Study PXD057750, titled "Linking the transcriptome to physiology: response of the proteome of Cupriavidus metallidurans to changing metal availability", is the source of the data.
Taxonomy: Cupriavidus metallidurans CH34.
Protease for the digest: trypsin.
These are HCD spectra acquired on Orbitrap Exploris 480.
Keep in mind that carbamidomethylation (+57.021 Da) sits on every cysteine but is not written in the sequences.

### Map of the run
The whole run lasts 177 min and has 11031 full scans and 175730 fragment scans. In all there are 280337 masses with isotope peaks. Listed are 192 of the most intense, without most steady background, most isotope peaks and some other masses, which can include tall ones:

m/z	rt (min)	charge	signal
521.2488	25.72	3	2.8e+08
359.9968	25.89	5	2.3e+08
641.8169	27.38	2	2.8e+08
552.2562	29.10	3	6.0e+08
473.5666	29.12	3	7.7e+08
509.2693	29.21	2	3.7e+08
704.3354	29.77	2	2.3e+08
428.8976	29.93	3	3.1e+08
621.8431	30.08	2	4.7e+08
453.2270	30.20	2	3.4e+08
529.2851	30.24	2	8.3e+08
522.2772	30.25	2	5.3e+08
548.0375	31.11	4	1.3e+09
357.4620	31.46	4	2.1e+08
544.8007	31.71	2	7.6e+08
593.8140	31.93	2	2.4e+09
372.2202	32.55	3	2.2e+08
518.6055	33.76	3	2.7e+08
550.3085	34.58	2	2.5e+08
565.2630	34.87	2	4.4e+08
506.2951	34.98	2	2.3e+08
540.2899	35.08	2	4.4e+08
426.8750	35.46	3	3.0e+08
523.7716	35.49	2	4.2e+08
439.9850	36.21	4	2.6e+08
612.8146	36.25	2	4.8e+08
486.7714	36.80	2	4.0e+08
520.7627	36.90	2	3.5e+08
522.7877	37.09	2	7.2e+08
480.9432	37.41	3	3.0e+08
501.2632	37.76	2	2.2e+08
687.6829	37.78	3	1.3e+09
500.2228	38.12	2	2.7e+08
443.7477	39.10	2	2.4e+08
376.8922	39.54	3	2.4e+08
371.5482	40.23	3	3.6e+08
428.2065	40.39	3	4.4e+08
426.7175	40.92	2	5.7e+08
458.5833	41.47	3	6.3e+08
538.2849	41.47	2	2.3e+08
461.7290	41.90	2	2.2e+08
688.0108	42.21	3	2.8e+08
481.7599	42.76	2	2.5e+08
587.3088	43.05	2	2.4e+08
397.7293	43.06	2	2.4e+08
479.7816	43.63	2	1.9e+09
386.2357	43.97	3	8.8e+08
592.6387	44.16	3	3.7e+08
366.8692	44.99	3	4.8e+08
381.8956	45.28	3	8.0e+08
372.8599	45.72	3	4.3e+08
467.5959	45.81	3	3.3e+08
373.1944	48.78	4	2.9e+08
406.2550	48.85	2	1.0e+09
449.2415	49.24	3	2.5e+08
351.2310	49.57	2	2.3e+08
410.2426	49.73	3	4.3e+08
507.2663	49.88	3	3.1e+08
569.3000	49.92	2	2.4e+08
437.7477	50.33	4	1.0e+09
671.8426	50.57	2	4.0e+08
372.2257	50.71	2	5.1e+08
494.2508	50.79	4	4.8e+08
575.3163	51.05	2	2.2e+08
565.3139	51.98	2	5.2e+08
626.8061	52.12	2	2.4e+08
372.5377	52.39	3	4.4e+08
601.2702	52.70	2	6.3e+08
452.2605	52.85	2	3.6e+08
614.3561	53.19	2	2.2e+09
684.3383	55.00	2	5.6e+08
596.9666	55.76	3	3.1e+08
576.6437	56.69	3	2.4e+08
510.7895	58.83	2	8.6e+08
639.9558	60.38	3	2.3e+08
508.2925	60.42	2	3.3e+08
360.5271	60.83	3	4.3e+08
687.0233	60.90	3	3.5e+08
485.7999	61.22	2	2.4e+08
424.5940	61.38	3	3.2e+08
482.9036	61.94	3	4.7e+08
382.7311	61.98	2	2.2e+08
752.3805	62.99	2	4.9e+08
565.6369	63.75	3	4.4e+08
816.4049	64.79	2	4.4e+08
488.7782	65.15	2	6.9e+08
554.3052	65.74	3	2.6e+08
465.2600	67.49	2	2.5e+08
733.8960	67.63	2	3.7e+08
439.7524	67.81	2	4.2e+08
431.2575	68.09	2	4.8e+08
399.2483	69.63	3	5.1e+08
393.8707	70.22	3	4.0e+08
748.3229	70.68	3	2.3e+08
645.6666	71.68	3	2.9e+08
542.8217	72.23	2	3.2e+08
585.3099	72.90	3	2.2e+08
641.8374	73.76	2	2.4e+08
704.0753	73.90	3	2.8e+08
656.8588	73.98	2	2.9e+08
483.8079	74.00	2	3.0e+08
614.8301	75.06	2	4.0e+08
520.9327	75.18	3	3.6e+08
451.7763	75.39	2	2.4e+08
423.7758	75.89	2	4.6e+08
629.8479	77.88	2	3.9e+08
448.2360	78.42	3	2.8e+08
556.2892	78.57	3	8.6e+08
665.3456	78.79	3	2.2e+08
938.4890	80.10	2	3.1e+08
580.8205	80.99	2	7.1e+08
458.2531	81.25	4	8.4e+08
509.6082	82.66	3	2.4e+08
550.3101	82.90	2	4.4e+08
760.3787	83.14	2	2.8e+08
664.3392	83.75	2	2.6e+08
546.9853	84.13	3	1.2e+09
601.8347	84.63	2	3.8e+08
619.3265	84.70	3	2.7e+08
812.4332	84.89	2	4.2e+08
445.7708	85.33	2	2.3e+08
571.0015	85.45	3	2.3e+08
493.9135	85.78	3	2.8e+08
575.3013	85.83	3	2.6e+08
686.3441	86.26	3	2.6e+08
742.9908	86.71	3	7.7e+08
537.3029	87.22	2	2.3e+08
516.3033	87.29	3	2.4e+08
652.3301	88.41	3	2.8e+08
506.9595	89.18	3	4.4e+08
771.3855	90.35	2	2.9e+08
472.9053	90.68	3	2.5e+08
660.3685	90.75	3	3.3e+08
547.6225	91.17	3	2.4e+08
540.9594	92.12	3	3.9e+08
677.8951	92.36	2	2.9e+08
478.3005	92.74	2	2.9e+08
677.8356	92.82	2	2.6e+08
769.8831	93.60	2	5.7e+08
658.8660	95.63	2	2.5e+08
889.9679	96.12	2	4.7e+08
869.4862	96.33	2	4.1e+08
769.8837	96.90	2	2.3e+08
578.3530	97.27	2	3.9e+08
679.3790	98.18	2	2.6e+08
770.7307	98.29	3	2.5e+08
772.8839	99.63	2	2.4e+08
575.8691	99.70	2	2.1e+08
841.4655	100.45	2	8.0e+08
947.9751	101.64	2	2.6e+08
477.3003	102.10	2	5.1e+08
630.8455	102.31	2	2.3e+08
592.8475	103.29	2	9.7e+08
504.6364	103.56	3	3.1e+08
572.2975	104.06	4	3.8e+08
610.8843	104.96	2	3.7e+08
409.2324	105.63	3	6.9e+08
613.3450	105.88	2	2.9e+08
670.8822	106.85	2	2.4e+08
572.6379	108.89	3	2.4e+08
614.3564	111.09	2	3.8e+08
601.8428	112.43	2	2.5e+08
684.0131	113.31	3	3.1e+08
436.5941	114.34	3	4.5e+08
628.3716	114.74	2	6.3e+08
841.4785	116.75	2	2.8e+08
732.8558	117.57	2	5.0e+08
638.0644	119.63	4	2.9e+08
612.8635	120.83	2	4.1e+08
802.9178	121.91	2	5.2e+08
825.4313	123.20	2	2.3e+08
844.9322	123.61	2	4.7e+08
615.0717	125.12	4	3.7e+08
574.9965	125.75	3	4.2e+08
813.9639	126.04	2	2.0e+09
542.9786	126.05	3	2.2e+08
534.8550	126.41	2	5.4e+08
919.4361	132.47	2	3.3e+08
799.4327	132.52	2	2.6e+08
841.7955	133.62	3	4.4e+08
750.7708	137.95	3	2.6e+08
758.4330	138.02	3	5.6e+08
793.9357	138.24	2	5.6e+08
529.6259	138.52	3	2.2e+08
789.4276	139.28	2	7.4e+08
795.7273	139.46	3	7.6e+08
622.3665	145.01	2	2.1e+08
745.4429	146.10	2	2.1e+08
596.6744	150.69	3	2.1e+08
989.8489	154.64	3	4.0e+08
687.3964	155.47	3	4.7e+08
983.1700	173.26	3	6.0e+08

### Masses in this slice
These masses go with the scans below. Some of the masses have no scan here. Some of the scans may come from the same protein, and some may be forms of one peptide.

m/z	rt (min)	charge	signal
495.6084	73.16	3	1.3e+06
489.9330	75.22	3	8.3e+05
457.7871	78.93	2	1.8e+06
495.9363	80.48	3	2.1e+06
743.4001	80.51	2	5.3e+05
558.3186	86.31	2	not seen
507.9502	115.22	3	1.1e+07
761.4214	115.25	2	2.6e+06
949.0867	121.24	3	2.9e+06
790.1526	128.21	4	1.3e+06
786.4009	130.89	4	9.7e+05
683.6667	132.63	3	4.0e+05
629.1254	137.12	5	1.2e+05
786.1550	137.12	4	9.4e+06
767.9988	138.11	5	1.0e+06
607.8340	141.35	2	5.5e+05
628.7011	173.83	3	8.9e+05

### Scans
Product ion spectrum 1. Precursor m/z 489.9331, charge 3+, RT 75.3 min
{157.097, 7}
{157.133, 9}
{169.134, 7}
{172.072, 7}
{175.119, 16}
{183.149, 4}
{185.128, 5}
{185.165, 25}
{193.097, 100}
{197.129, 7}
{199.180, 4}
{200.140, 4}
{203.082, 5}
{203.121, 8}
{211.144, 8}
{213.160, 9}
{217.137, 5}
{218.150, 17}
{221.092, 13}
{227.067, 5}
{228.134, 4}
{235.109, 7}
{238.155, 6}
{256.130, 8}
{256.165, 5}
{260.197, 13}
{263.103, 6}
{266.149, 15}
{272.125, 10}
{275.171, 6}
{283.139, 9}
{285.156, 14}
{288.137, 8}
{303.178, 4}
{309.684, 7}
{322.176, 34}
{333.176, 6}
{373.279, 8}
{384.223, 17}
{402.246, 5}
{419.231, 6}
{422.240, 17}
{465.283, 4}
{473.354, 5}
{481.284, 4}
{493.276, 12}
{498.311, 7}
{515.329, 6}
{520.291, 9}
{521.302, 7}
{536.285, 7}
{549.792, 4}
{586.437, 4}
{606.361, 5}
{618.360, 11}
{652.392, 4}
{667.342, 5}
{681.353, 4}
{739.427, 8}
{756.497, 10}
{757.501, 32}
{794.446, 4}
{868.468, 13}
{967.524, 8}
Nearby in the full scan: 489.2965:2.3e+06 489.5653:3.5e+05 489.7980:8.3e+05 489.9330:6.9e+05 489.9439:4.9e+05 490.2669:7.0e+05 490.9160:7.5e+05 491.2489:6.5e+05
Sequence: N[-17.0265]GKPLLEDPVFGAK (25%)
From: Acyl-CoA dehydrogenase (Rmet_0944, Q1LPU6), if the peptide is right
Ion assignments:
y2-H2O 200.140
y2 218.150
y3 275.171
b3 283.139
y6²⁺ 309.684
y4 422.240
a5 465.283
b5 493.276
y5 521.302
y10-NH3²⁺ 536.285
b6 606.361
y6 618.360

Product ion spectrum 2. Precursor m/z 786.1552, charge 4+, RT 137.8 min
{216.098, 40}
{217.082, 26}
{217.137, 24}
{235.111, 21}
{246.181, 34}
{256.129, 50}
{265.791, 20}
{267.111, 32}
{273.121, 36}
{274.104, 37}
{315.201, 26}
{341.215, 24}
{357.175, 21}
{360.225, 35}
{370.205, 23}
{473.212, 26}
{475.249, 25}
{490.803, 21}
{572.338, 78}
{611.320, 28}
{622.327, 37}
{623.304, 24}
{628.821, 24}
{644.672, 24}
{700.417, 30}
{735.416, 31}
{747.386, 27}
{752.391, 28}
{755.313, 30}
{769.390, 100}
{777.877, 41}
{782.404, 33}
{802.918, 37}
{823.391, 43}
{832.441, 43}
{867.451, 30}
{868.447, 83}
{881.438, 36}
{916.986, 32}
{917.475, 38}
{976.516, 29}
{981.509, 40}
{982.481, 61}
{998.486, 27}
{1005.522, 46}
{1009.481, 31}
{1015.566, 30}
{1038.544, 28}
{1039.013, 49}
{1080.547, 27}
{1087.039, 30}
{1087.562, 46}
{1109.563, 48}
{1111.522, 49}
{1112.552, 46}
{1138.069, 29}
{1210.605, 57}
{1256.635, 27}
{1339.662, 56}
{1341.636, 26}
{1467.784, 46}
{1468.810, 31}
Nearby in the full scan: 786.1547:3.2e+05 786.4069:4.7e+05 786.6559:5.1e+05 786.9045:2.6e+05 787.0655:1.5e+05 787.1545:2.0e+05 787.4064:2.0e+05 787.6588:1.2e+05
Sequence: TPGITVRPIIMLDEEHEVNEVFFDNVK (90%)
From: Acyl-CoA dehydrogenase (Rmet_0944, Q1LPU6)
Ion assignments:
y2 246.181
b3 256.129
y3 360.225
y4 475.249
y5 622.327
b17³⁺ 644.672
y6 769.390
y7 868.447
y9 1111.522
y10 1210.605
y11 1339.662

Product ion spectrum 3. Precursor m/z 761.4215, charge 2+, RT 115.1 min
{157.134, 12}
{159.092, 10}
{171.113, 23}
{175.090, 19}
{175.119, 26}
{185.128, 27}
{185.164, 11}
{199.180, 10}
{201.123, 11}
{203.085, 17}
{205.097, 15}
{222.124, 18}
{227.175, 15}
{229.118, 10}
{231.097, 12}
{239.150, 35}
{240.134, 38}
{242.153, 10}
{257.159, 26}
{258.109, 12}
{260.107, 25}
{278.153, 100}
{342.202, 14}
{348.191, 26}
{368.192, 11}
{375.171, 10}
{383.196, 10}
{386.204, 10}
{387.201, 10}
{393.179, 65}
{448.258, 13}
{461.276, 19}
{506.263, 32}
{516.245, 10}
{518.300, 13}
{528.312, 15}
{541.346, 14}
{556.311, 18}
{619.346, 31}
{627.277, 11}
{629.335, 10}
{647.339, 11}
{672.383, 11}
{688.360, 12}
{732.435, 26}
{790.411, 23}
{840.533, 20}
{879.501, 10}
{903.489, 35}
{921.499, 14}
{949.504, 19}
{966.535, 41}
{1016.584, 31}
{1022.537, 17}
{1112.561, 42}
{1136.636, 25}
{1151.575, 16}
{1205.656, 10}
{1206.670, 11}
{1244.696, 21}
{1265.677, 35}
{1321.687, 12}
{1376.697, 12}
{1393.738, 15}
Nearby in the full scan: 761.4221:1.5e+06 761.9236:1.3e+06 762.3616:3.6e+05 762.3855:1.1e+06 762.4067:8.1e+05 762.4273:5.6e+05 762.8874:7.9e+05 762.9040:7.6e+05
Sequence: KQEGISFLLIDMK (99%)
From: Acyl-CoA dehydrogenase (Rmet_0944, Q1LPU6)
Ion assignments:
int GI 171.113
int LL-CO 199.180
int IS 201.123
int LL 227.175
int ID 229.118
b2-H2O 239.150
b2-NH3 240.134
b2 257.159
int QE 258.109
y2 278.153
int LID 342.202
int ISF 348.191
b3-H2O 368.192
y3-H2O 375.171
b3 386.204
b7-NH3²⁺ 387.201
y3 393.179
int ISFL 461.276
y4 506.263
a5 528.312
b5 556.311
y5 619.346
b12²⁺ 688.360
y6 732.435
b7 790.411
y7 879.501
b8 903.489
y8-NH3 949.504
y8 966.535
b9 1016.584
y10 1136.636
b11 1244.696
y11 1265.677
y12-NH3 1376.697
y12 1393.738
Further peaks fit a co-eluting peptide: AMGLETCVTLGMLK (2+, m/z 762.39): b2 203.085, b3 260.107, y4 448.258, y9 1022.537, y10 1151.575, y12 1321.687

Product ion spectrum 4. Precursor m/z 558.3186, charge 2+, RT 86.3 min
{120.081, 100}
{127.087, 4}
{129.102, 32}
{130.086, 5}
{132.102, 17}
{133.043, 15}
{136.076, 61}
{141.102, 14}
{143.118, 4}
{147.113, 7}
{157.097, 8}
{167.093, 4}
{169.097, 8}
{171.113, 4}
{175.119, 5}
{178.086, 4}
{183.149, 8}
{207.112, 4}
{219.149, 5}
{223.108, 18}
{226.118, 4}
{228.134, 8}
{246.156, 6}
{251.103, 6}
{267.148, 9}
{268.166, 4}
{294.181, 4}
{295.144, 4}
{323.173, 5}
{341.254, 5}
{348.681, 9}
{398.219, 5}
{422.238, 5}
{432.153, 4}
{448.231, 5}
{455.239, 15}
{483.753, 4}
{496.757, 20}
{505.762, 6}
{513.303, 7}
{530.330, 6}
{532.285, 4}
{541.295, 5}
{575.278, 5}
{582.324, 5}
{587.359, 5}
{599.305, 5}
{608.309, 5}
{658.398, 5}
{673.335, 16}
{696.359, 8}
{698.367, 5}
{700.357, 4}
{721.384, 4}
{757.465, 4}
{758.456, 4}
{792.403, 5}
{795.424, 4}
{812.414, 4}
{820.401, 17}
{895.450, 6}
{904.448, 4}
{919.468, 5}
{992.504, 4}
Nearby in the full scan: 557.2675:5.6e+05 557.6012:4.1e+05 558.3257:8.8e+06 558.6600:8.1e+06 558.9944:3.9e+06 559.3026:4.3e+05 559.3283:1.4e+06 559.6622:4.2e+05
Sequence: GVAMVAPVIMK (85%)
From: Acyl-CoA dehydrogenase (Rmet_0944, Q1LPU6)
Ion assignments:
a2 129.102
y1-NH3 130.086
y1 147.113
b2 157.097
b3 228.134
y5²⁺ 294.181
y5 587.359
y6 658.398
y7 757.465

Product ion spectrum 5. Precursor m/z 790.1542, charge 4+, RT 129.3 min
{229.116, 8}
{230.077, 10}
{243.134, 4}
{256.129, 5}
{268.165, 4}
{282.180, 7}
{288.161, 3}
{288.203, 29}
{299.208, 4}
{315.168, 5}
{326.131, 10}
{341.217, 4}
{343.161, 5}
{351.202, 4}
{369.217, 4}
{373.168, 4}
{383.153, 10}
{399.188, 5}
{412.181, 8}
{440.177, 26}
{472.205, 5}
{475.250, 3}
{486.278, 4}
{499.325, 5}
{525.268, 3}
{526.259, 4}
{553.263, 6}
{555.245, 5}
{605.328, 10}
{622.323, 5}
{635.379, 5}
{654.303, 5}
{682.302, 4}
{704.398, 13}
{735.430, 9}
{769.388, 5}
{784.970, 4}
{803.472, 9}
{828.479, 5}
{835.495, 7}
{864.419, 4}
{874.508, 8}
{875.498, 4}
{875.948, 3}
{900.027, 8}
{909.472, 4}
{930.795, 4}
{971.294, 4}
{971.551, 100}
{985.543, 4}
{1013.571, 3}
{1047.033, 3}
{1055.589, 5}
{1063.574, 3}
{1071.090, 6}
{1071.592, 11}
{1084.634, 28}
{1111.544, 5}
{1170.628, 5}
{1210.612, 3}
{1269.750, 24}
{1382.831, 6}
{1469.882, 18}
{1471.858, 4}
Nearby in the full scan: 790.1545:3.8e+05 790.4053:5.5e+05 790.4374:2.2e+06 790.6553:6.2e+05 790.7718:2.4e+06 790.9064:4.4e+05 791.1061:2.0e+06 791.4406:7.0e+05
Against scan 2, the neutral mass is about 16.00 Da heavier. Shared peaks include that scan's b3, y4, y5, y6, y9 and y10.
Sequence: TPGITVRPIIM[+15.9949]LDEEHEVNEVFFDNVK (90%)
From: Acyl-CoA dehydrogenase (Rmet_0944, Q1LPU6)
Ion assignments:
b3 256.129
a4 341.217
b4-H2O 351.202
b4 369.217
y4 475.250
y5 622.323
y6 769.388
y9 1111.544
y10 1210.612

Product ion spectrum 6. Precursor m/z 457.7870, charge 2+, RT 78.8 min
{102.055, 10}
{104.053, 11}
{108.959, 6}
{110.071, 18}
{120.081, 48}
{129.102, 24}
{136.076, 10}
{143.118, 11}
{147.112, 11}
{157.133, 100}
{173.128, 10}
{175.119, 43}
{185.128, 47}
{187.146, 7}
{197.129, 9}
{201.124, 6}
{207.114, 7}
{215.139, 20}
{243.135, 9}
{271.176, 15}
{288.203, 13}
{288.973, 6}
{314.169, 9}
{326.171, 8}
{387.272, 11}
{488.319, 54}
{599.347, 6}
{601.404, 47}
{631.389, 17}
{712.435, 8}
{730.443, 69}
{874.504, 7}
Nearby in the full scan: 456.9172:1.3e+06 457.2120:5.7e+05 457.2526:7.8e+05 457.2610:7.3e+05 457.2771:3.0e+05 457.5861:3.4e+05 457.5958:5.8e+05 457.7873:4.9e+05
Sequence: ALEITVLR (99%)
From: Acyl-CoA dehydrogenase (Rmet_0944, Q1LPU6)
Ion assignments:
Imm-E 102.055
a2 157.133
int TV-CO 173.128
y1 175.119
b2 185.128
int IT-CO 187.146
int IT-H2O 197.129
int TV 201.124
int IT 215.139
int LE 243.135
y2-NH3 271.176
y2 288.203
b3 314.169
y3 387.272
y4 488.319
y5 601.404
y6-H2O 712.435
y6 730.443

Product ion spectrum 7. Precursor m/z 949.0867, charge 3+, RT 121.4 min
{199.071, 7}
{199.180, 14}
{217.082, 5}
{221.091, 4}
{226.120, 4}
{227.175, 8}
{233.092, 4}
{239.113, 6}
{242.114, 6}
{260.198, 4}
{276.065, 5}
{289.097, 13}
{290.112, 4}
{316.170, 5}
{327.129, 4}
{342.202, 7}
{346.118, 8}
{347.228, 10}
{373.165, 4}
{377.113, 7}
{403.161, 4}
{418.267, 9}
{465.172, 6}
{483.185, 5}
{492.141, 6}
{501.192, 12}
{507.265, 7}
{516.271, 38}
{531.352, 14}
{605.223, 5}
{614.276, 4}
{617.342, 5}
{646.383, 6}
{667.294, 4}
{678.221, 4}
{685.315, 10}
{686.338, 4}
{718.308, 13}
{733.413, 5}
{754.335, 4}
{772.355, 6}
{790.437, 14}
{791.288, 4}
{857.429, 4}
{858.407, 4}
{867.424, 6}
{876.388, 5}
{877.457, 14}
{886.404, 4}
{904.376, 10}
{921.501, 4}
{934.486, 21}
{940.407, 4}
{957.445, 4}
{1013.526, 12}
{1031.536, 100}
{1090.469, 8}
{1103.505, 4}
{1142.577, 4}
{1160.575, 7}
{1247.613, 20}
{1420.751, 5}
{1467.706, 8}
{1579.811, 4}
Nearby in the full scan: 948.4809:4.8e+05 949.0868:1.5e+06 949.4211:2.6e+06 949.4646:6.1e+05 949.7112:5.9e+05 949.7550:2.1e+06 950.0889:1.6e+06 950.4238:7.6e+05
Sequence: ILDCTDWWCQGYSEPGSGSDLASLK (99%)
From: Acyl-CoA dehydrogenase (Rmet_0944, Q1LPU6)
Ion assignments:
int TD-H2O 199.071
a2 199.180
int TD 217.082
int GY 221.091
b2 227.175
int PGS 242.114
y2 260.198
int DC 276.065
int CQ 289.097
b3 342.202
int CQG 346.118
y3 347.228
int WW 373.165
int DCT 377.113
int TDW 403.161
y4 418.267
int DCTD 492.141
int PGSGSD 501.192
y11-H2O²⁺ 507.265
y11²⁺ 516.271
y5 531.352
y6 646.383
b6 718.308
y7 733.413
y8 790.437
a7 876.388
y9 877.457
b7 904.376
y10 934.486
y11-H2O 1013.526
y11 1031.536
b8 1090.469
y12-H2O 1142.577
y12 1160.575
y13 1247.613
y15 1467.706

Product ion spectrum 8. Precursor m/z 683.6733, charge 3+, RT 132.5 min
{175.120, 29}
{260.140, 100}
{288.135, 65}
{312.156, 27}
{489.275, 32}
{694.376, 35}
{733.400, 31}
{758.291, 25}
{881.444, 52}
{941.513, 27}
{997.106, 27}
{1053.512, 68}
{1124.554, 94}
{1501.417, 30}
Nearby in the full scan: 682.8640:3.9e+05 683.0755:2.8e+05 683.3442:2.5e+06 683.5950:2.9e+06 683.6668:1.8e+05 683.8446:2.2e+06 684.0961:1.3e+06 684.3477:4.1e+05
Sequence: TWTTLGQHADMIFCLVR (90%)
From: Acyl-CoA dehydrogenase (Rmet_0944, Q1LPU6)
Ion assignments:
y1 175.120
a2 260.140
b2 288.135
y5 694.376
y15²⁺ 881.444
y8 1053.512
y9 1124.554

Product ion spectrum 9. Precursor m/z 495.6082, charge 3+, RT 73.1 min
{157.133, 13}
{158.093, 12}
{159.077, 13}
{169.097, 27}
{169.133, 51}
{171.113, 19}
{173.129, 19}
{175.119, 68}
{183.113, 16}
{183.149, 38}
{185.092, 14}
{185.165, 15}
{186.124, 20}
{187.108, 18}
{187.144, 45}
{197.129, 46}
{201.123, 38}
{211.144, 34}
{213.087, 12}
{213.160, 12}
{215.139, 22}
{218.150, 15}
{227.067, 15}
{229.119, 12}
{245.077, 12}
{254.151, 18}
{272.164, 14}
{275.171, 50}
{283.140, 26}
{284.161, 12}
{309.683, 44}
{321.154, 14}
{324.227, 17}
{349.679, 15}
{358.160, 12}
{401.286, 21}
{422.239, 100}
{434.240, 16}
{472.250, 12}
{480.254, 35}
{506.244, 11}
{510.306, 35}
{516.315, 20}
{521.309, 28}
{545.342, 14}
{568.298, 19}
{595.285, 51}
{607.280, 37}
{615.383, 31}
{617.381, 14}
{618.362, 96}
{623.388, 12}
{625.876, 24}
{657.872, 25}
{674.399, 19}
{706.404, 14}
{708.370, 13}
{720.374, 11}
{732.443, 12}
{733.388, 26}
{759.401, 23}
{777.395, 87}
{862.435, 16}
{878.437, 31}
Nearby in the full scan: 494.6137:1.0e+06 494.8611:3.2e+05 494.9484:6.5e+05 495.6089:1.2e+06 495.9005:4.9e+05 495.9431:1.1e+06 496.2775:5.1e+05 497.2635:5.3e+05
Sequence: NGKPLLEDPVFGAK (99%)
From: Acyl-CoA dehydrogenase (Rmet_0944, Q1LPU6)
Ion assignments:
y2-NH3 201.123
y2 218.150
y3 275.171
b3-NH3 283.140
y6²⁺ 309.683
int PLL 324.227
int LED 358.160
y4 422.239
b5 510.306
y5 521.309
int PLLED 568.298
y6 618.362
b6 623.388
y7 733.388
y8 862.435

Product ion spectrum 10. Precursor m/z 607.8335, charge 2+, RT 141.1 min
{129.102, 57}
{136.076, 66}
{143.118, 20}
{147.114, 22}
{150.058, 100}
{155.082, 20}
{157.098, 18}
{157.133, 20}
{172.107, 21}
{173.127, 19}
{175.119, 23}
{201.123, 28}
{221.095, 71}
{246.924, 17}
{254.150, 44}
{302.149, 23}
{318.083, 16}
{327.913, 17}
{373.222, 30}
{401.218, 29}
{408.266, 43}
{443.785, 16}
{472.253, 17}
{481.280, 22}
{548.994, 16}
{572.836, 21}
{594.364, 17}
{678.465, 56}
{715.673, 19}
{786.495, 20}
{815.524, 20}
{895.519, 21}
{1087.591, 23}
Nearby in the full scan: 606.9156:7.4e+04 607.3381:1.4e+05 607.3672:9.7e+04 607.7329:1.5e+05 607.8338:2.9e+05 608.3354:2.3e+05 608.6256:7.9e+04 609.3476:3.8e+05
Sequence: VGAPGVLPFGVAM (99%)
From: Acyl-CoA dehydrogenase (Rmet_0944, Q1LPU6)
Ion assignments:
a2 129.102
y1 150.058
b2 157.098
y2 221.095
int PGV 254.150
int PFG 302.149
int PFGV 401.218
b6 481.280
b7 594.364
b10 895.519

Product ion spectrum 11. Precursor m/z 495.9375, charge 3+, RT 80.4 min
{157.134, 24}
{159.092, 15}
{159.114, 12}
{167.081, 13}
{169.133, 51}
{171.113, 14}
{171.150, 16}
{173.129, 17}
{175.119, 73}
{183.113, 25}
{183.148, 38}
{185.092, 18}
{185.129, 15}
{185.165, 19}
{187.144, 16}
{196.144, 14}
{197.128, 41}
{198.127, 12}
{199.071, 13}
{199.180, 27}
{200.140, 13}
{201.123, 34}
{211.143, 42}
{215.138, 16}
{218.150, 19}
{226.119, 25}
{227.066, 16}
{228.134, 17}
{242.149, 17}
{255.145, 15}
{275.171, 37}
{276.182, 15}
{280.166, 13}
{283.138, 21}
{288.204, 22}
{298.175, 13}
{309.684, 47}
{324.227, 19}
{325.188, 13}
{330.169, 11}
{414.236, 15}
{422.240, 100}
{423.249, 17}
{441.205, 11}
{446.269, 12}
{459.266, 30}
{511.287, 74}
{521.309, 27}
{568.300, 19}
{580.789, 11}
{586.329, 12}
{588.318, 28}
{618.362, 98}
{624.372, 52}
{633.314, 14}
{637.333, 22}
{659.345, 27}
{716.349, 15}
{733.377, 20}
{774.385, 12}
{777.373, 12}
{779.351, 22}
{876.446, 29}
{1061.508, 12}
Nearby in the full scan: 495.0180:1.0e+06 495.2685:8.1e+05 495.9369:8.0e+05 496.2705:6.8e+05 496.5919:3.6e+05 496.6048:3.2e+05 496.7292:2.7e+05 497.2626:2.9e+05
Relative to scan 9, the neutral mass is about 0.99 Da heavier. The peaks in common include scan 9's y2, y3, y4, y5, y6 and y6²⁺. Shifted by that mass: that scan's b5 to 511.287, b6 to 624.372.
Sequence: N[+0.9840]GKPLLEDPVFGAK (95%)
From: Acyl-CoA dehydrogenase (Rmet_0944, Q1LPU6)
Ion assignments:
y2-H2O 200.140
y2-NH3 201.123
y2 218.150
y3 275.171
b3-H2O 283.138
y6²⁺ 309.684
int PLL 324.227
y4 422.240
b5 511.287
y5 521.309
int PLLED 568.300
y6 618.362
b6 624.372

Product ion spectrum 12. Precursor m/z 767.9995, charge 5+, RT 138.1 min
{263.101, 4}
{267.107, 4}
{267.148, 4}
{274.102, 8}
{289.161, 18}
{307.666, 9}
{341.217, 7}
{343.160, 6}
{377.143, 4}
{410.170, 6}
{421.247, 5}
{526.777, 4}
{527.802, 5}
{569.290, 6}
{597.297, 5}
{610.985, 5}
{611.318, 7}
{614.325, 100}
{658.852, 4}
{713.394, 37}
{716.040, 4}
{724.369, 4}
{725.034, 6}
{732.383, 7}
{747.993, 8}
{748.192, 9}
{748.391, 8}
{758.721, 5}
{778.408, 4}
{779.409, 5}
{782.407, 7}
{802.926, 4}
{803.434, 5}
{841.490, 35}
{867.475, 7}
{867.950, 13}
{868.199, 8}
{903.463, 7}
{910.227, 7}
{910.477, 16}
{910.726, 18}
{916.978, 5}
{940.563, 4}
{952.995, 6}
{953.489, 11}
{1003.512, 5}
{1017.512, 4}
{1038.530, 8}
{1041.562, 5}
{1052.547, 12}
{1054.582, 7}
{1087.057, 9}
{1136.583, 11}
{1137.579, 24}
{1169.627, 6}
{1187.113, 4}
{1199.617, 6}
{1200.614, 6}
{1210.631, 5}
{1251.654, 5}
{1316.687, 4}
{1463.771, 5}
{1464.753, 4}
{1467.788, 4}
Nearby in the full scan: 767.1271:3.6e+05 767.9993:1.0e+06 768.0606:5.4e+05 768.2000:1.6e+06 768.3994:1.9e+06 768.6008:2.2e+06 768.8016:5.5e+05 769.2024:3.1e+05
Relative to scan 2, this peptide measures about 694.37 Da heavier. Shifted by that mass: that scan's y2 to 940.563 (y8 here), y4 to 1169.627 (y10 here), y5 to 1316.687 (y11 here), y6 to 1463.771 (y12 here).
Sequence: TPGITVRPIIMLDEEHEVNEVFFDNVKVPVENR (90%)
From: Acyl-CoA dehydrogenase (Rmet_0944, Q1LPU6)
Ion assignments:
int FD 263.101
int EH 267.107
y2 289.161
y5²⁺ 307.666
int EVN 343.160
int FDN 377.143
int FFD 410.170
y7²⁺ 421.247
y9²⁺ 527.802
y5-NH3 597.297
y5 614.325
y11²⁺ 658.852
y6 713.394
y18³⁺ 724.369
y12²⁺ 732.383
b20³⁺ 758.721
y7 841.490
y15²⁺ 903.463
y8 940.563
y16²⁺ 952.995
y16²⁺ iso1 953.489
y17²⁺ 1017.512
b20²⁺ 1137.579
y10 1169.627
b21²⁺ 1187.113
b22-H2O²⁺ 1251.654
y11 1316.687
y12 1463.771

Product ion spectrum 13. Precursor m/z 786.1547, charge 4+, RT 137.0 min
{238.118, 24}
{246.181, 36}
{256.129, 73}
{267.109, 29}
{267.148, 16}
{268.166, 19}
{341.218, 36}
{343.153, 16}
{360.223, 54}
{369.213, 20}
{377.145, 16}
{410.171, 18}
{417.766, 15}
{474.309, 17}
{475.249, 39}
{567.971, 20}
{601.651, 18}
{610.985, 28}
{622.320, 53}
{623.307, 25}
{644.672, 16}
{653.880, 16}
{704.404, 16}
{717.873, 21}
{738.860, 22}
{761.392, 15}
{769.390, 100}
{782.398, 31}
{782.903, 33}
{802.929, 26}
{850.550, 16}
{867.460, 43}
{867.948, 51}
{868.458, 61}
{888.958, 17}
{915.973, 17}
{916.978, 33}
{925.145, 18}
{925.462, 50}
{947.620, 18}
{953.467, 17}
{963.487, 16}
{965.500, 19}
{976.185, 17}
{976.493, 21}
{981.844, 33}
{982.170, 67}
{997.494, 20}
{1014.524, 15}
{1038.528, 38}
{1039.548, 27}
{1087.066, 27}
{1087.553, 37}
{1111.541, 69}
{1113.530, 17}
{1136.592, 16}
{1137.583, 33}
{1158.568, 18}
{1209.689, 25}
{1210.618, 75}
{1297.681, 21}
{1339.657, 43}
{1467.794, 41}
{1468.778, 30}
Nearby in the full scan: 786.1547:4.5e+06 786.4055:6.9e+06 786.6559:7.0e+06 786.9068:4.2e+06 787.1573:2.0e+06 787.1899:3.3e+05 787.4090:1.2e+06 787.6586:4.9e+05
Same precursor as scan 2. Shared peaks include scan 2's y3, y4, y5, y6, y7, y9, y10 and y11.
Sequence: TPGITVRPIIMLDEEHEVNEVFFDNVK (99%)
From: Acyl-CoA dehydrogenase (Rmet_0944, Q1LPU6)
Ion assignments:
b3-H2O 238.118
y2 246.181
b3 256.129
int EH 267.109
int PGI 268.166
a4 341.218
y3 360.223
b4 369.213
int FDN 377.145
int FFD 410.171
y4 475.249
b16³⁺ 601.651
y5 622.320
b17³⁺ 644.672
b13²⁺ 704.404
y12²⁺ 738.860
y6 769.390
y7 868.458
y23³⁺ 925.145
y25³⁺ 981.844
y25³⁺ iso1 982.170
y8 997.494
y9 1111.541
b20²⁺ 1137.583
y10 1210.618
y11 1339.657

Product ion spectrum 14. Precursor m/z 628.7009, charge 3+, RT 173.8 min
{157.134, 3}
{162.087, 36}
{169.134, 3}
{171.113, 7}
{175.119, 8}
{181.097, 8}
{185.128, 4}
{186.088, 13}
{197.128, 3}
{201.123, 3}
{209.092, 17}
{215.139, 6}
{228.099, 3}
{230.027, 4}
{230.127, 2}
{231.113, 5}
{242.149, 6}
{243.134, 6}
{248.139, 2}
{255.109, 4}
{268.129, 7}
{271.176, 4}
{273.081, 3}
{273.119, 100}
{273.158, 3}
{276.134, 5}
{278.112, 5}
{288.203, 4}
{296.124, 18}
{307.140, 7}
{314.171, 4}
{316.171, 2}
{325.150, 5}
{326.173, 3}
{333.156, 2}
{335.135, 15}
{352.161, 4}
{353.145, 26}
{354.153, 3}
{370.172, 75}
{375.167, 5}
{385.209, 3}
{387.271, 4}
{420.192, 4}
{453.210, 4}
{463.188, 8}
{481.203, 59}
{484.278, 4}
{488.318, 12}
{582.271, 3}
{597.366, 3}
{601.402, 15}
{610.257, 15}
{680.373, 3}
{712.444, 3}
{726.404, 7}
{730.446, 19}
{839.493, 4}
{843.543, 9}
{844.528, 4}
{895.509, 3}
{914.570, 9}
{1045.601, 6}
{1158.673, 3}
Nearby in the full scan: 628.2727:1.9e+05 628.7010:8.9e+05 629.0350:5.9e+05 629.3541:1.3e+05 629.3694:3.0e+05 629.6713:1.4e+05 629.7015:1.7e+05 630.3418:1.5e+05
Against scan 6, the neutral mass is about 969.52 Da heavier. Recurring here: scan 6's y1, y2, y3, y4, y5 and y6.
Sequence: VAALEIELMALEITVLR (99%)
From: Acyl-CoA dehydrogenase (Rmet_0944, Q1LPU6)
Ion assignments:
b2 171.113
y1 175.119
b3 242.149
y2-NH3 271.176
y2 288.203
y3 387.271
b5 484.278
y4 488.318
b6 597.366
y5 601.402
y6-H2O 712.444
b7 726.404
y6 730.446
b8 839.493
y7 843.543
y8 914.570
y9 1045.601

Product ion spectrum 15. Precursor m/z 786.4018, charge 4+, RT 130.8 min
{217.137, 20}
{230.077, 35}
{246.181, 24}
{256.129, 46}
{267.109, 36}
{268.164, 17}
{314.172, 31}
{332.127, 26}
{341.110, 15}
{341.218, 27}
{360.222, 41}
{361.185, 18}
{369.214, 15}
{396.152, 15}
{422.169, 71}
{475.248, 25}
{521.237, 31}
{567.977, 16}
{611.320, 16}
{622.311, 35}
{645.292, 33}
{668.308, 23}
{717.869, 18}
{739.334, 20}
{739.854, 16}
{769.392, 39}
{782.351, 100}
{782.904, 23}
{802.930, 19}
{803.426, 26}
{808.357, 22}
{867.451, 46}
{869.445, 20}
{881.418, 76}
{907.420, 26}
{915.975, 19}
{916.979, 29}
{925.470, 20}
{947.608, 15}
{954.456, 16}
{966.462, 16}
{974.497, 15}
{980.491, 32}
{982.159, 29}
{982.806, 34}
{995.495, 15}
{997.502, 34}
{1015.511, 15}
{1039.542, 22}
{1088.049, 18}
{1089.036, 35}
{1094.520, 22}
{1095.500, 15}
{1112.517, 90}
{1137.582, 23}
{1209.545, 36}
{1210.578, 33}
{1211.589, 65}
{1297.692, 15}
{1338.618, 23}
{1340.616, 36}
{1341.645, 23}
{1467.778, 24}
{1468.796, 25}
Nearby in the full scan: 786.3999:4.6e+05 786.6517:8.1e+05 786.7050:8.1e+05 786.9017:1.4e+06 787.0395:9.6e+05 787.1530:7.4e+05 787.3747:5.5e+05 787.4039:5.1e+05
Against scan 2, the neutral mass is about 0.99 Da heavier. The peaks in common include that scan's b3, y2, y3, y4, y5 and y6. Moved by the same mass: scan 2's y9 to 1112.517, y10 to 1211.589.
Sequence: TPGITVRPIIMLDEEHEVN[+0.9840]EVFFDNVK (80%)
From: Acyl-CoA dehydrogenase (Rmet_0944, Q1LPU6), if the peptide is right
Ion assignments:
y2 246.181
b3 256.129
int PGI 268.164
a4 341.218
y3 360.222
b4 369.214
int EEH 396.152
y4 475.248
y5 622.311
y6 769.392
y23³⁺ 925.470
b25³⁺ 966.462
y8-NH3 980.491
y25³⁺ 982.159
y8 997.502
y9-H2O 1094.520
y9-NH3 1095.500
y9 1112.517
y10 1211.589
y11 1340.616

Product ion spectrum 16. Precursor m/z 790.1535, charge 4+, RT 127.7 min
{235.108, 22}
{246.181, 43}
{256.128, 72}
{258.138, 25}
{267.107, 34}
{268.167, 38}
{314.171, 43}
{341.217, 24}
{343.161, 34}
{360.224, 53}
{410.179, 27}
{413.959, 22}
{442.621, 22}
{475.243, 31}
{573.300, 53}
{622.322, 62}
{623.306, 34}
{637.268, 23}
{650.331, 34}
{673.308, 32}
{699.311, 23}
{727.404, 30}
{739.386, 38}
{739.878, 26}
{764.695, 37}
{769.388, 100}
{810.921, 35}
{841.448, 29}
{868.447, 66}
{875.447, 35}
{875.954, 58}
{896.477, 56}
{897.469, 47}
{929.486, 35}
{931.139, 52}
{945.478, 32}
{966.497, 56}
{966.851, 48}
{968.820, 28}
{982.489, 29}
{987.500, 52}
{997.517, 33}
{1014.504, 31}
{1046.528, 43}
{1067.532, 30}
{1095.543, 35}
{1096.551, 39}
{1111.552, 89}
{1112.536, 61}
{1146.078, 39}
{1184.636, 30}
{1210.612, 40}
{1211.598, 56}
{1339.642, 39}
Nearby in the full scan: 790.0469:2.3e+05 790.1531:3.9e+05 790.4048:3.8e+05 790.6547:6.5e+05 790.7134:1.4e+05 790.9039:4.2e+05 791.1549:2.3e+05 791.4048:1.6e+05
The same precursor as scan 5, but 2 min earlier. Shared peaks include that scan's b3, y4, y5, y6, y9 and y10.
Sequence: TPGITVRPIIM[+15.9949]LDEEHEVNEVFFDNVK (90%)
From: Acyl-CoA dehydrogenase (Rmet_0944, Q1LPU6)
Ion assignments:
y2 246.181
b3 256.128
int PGI 268.167
int EVN 343.161
y3 360.224
y4 475.243
y5 622.322
y6 769.388
b15²⁺ 841.448
y7 868.447
y8 997.517
y9 1111.552
y10 1210.612
y11 1339.642

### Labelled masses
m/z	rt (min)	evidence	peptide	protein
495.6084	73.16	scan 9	NGKPLLEDPVFGAK	Acyl-CoA dehydrogenase (Q1LPU6)
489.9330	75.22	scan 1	N[-17.0265]GKPLLEDPVFGAK (only a guess)	Acyl-CoA dehydrogenase (Q1LPU6), if the peptide is right
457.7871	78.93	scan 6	ALEITVLR	Acyl-CoA dehydrogenase (Q1LPU6)
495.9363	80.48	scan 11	N[+0.9840]GKPLLEDPVFGAK	Acyl-CoA dehydrogenase (Q1LPU6)
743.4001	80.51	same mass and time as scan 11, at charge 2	N[+0.9840]GKPLLEDPVFGAK	Acyl-CoA dehydrogenase (Q1LPU6)
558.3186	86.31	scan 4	GVAMVAPVIMK	Acyl-CoA dehydrogenase (Q1LPU6)
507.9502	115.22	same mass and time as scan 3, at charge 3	KQEGISFLLIDMK	Acyl-CoA dehydrogenase (Q1LPU6)
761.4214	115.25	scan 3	KQEGISFLLIDMK	Acyl-CoA dehydrogenase (Q1LPU6)
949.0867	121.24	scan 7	ILDCTDWWCQGYSEPGSGSDLASLK	Acyl-CoA dehydrogenase (Q1LPU6)
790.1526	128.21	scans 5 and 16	TPGITVRPIIM[+15.9949]LDEEHEVNEVFFDNVK	Acyl-CoA dehydrogenase (Q1LPU6)
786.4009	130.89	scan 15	TPGITVRPIIMLDEEHEVN[+0.9840]EVFFDNVK (uncertain)	Acyl-CoA dehydrogenase (Q1LPU6), if the peptide is right
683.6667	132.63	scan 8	TWTTLGQHADMIFCLVR	Acyl-CoA dehydrogenase (Q1LPU6)
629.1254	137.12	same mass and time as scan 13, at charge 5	TPGITVRPIIMLDEEHEVNEVFFDNVK	Acyl-CoA dehydrogenase (Q1LPU6)
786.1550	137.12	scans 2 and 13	TPGITVRPIIMLDEEHEVNEVFFDNVK	Acyl-CoA dehydrogenase (Q1LPU6)
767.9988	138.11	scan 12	TPGITVRPIIMLDEEHEVNEVFFDNVKVPVENR	Acyl-CoA dehydrogenase (Q1LPU6)
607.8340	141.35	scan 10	VGAPGVLPFGVAM	Acyl-CoA dehydrogenase (Q1LPU6)
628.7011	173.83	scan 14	VAALEIELMALEITVLR	Acyl-CoA dehydrogenase (Q1LPU6)

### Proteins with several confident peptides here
- Scans 2, 3, 4, 5, 6, 7, 8, 9, 10, 11, 12, 13, 14 and 16: 10 peptides of Acyl-CoA dehydrogenase (Rmet_0944, Q1LPU6). These scans cover residues 84-103, 117-141, 160-176, 183-228 and 273-303 of its 400 residues. Scans 1 and 15 may belong here too.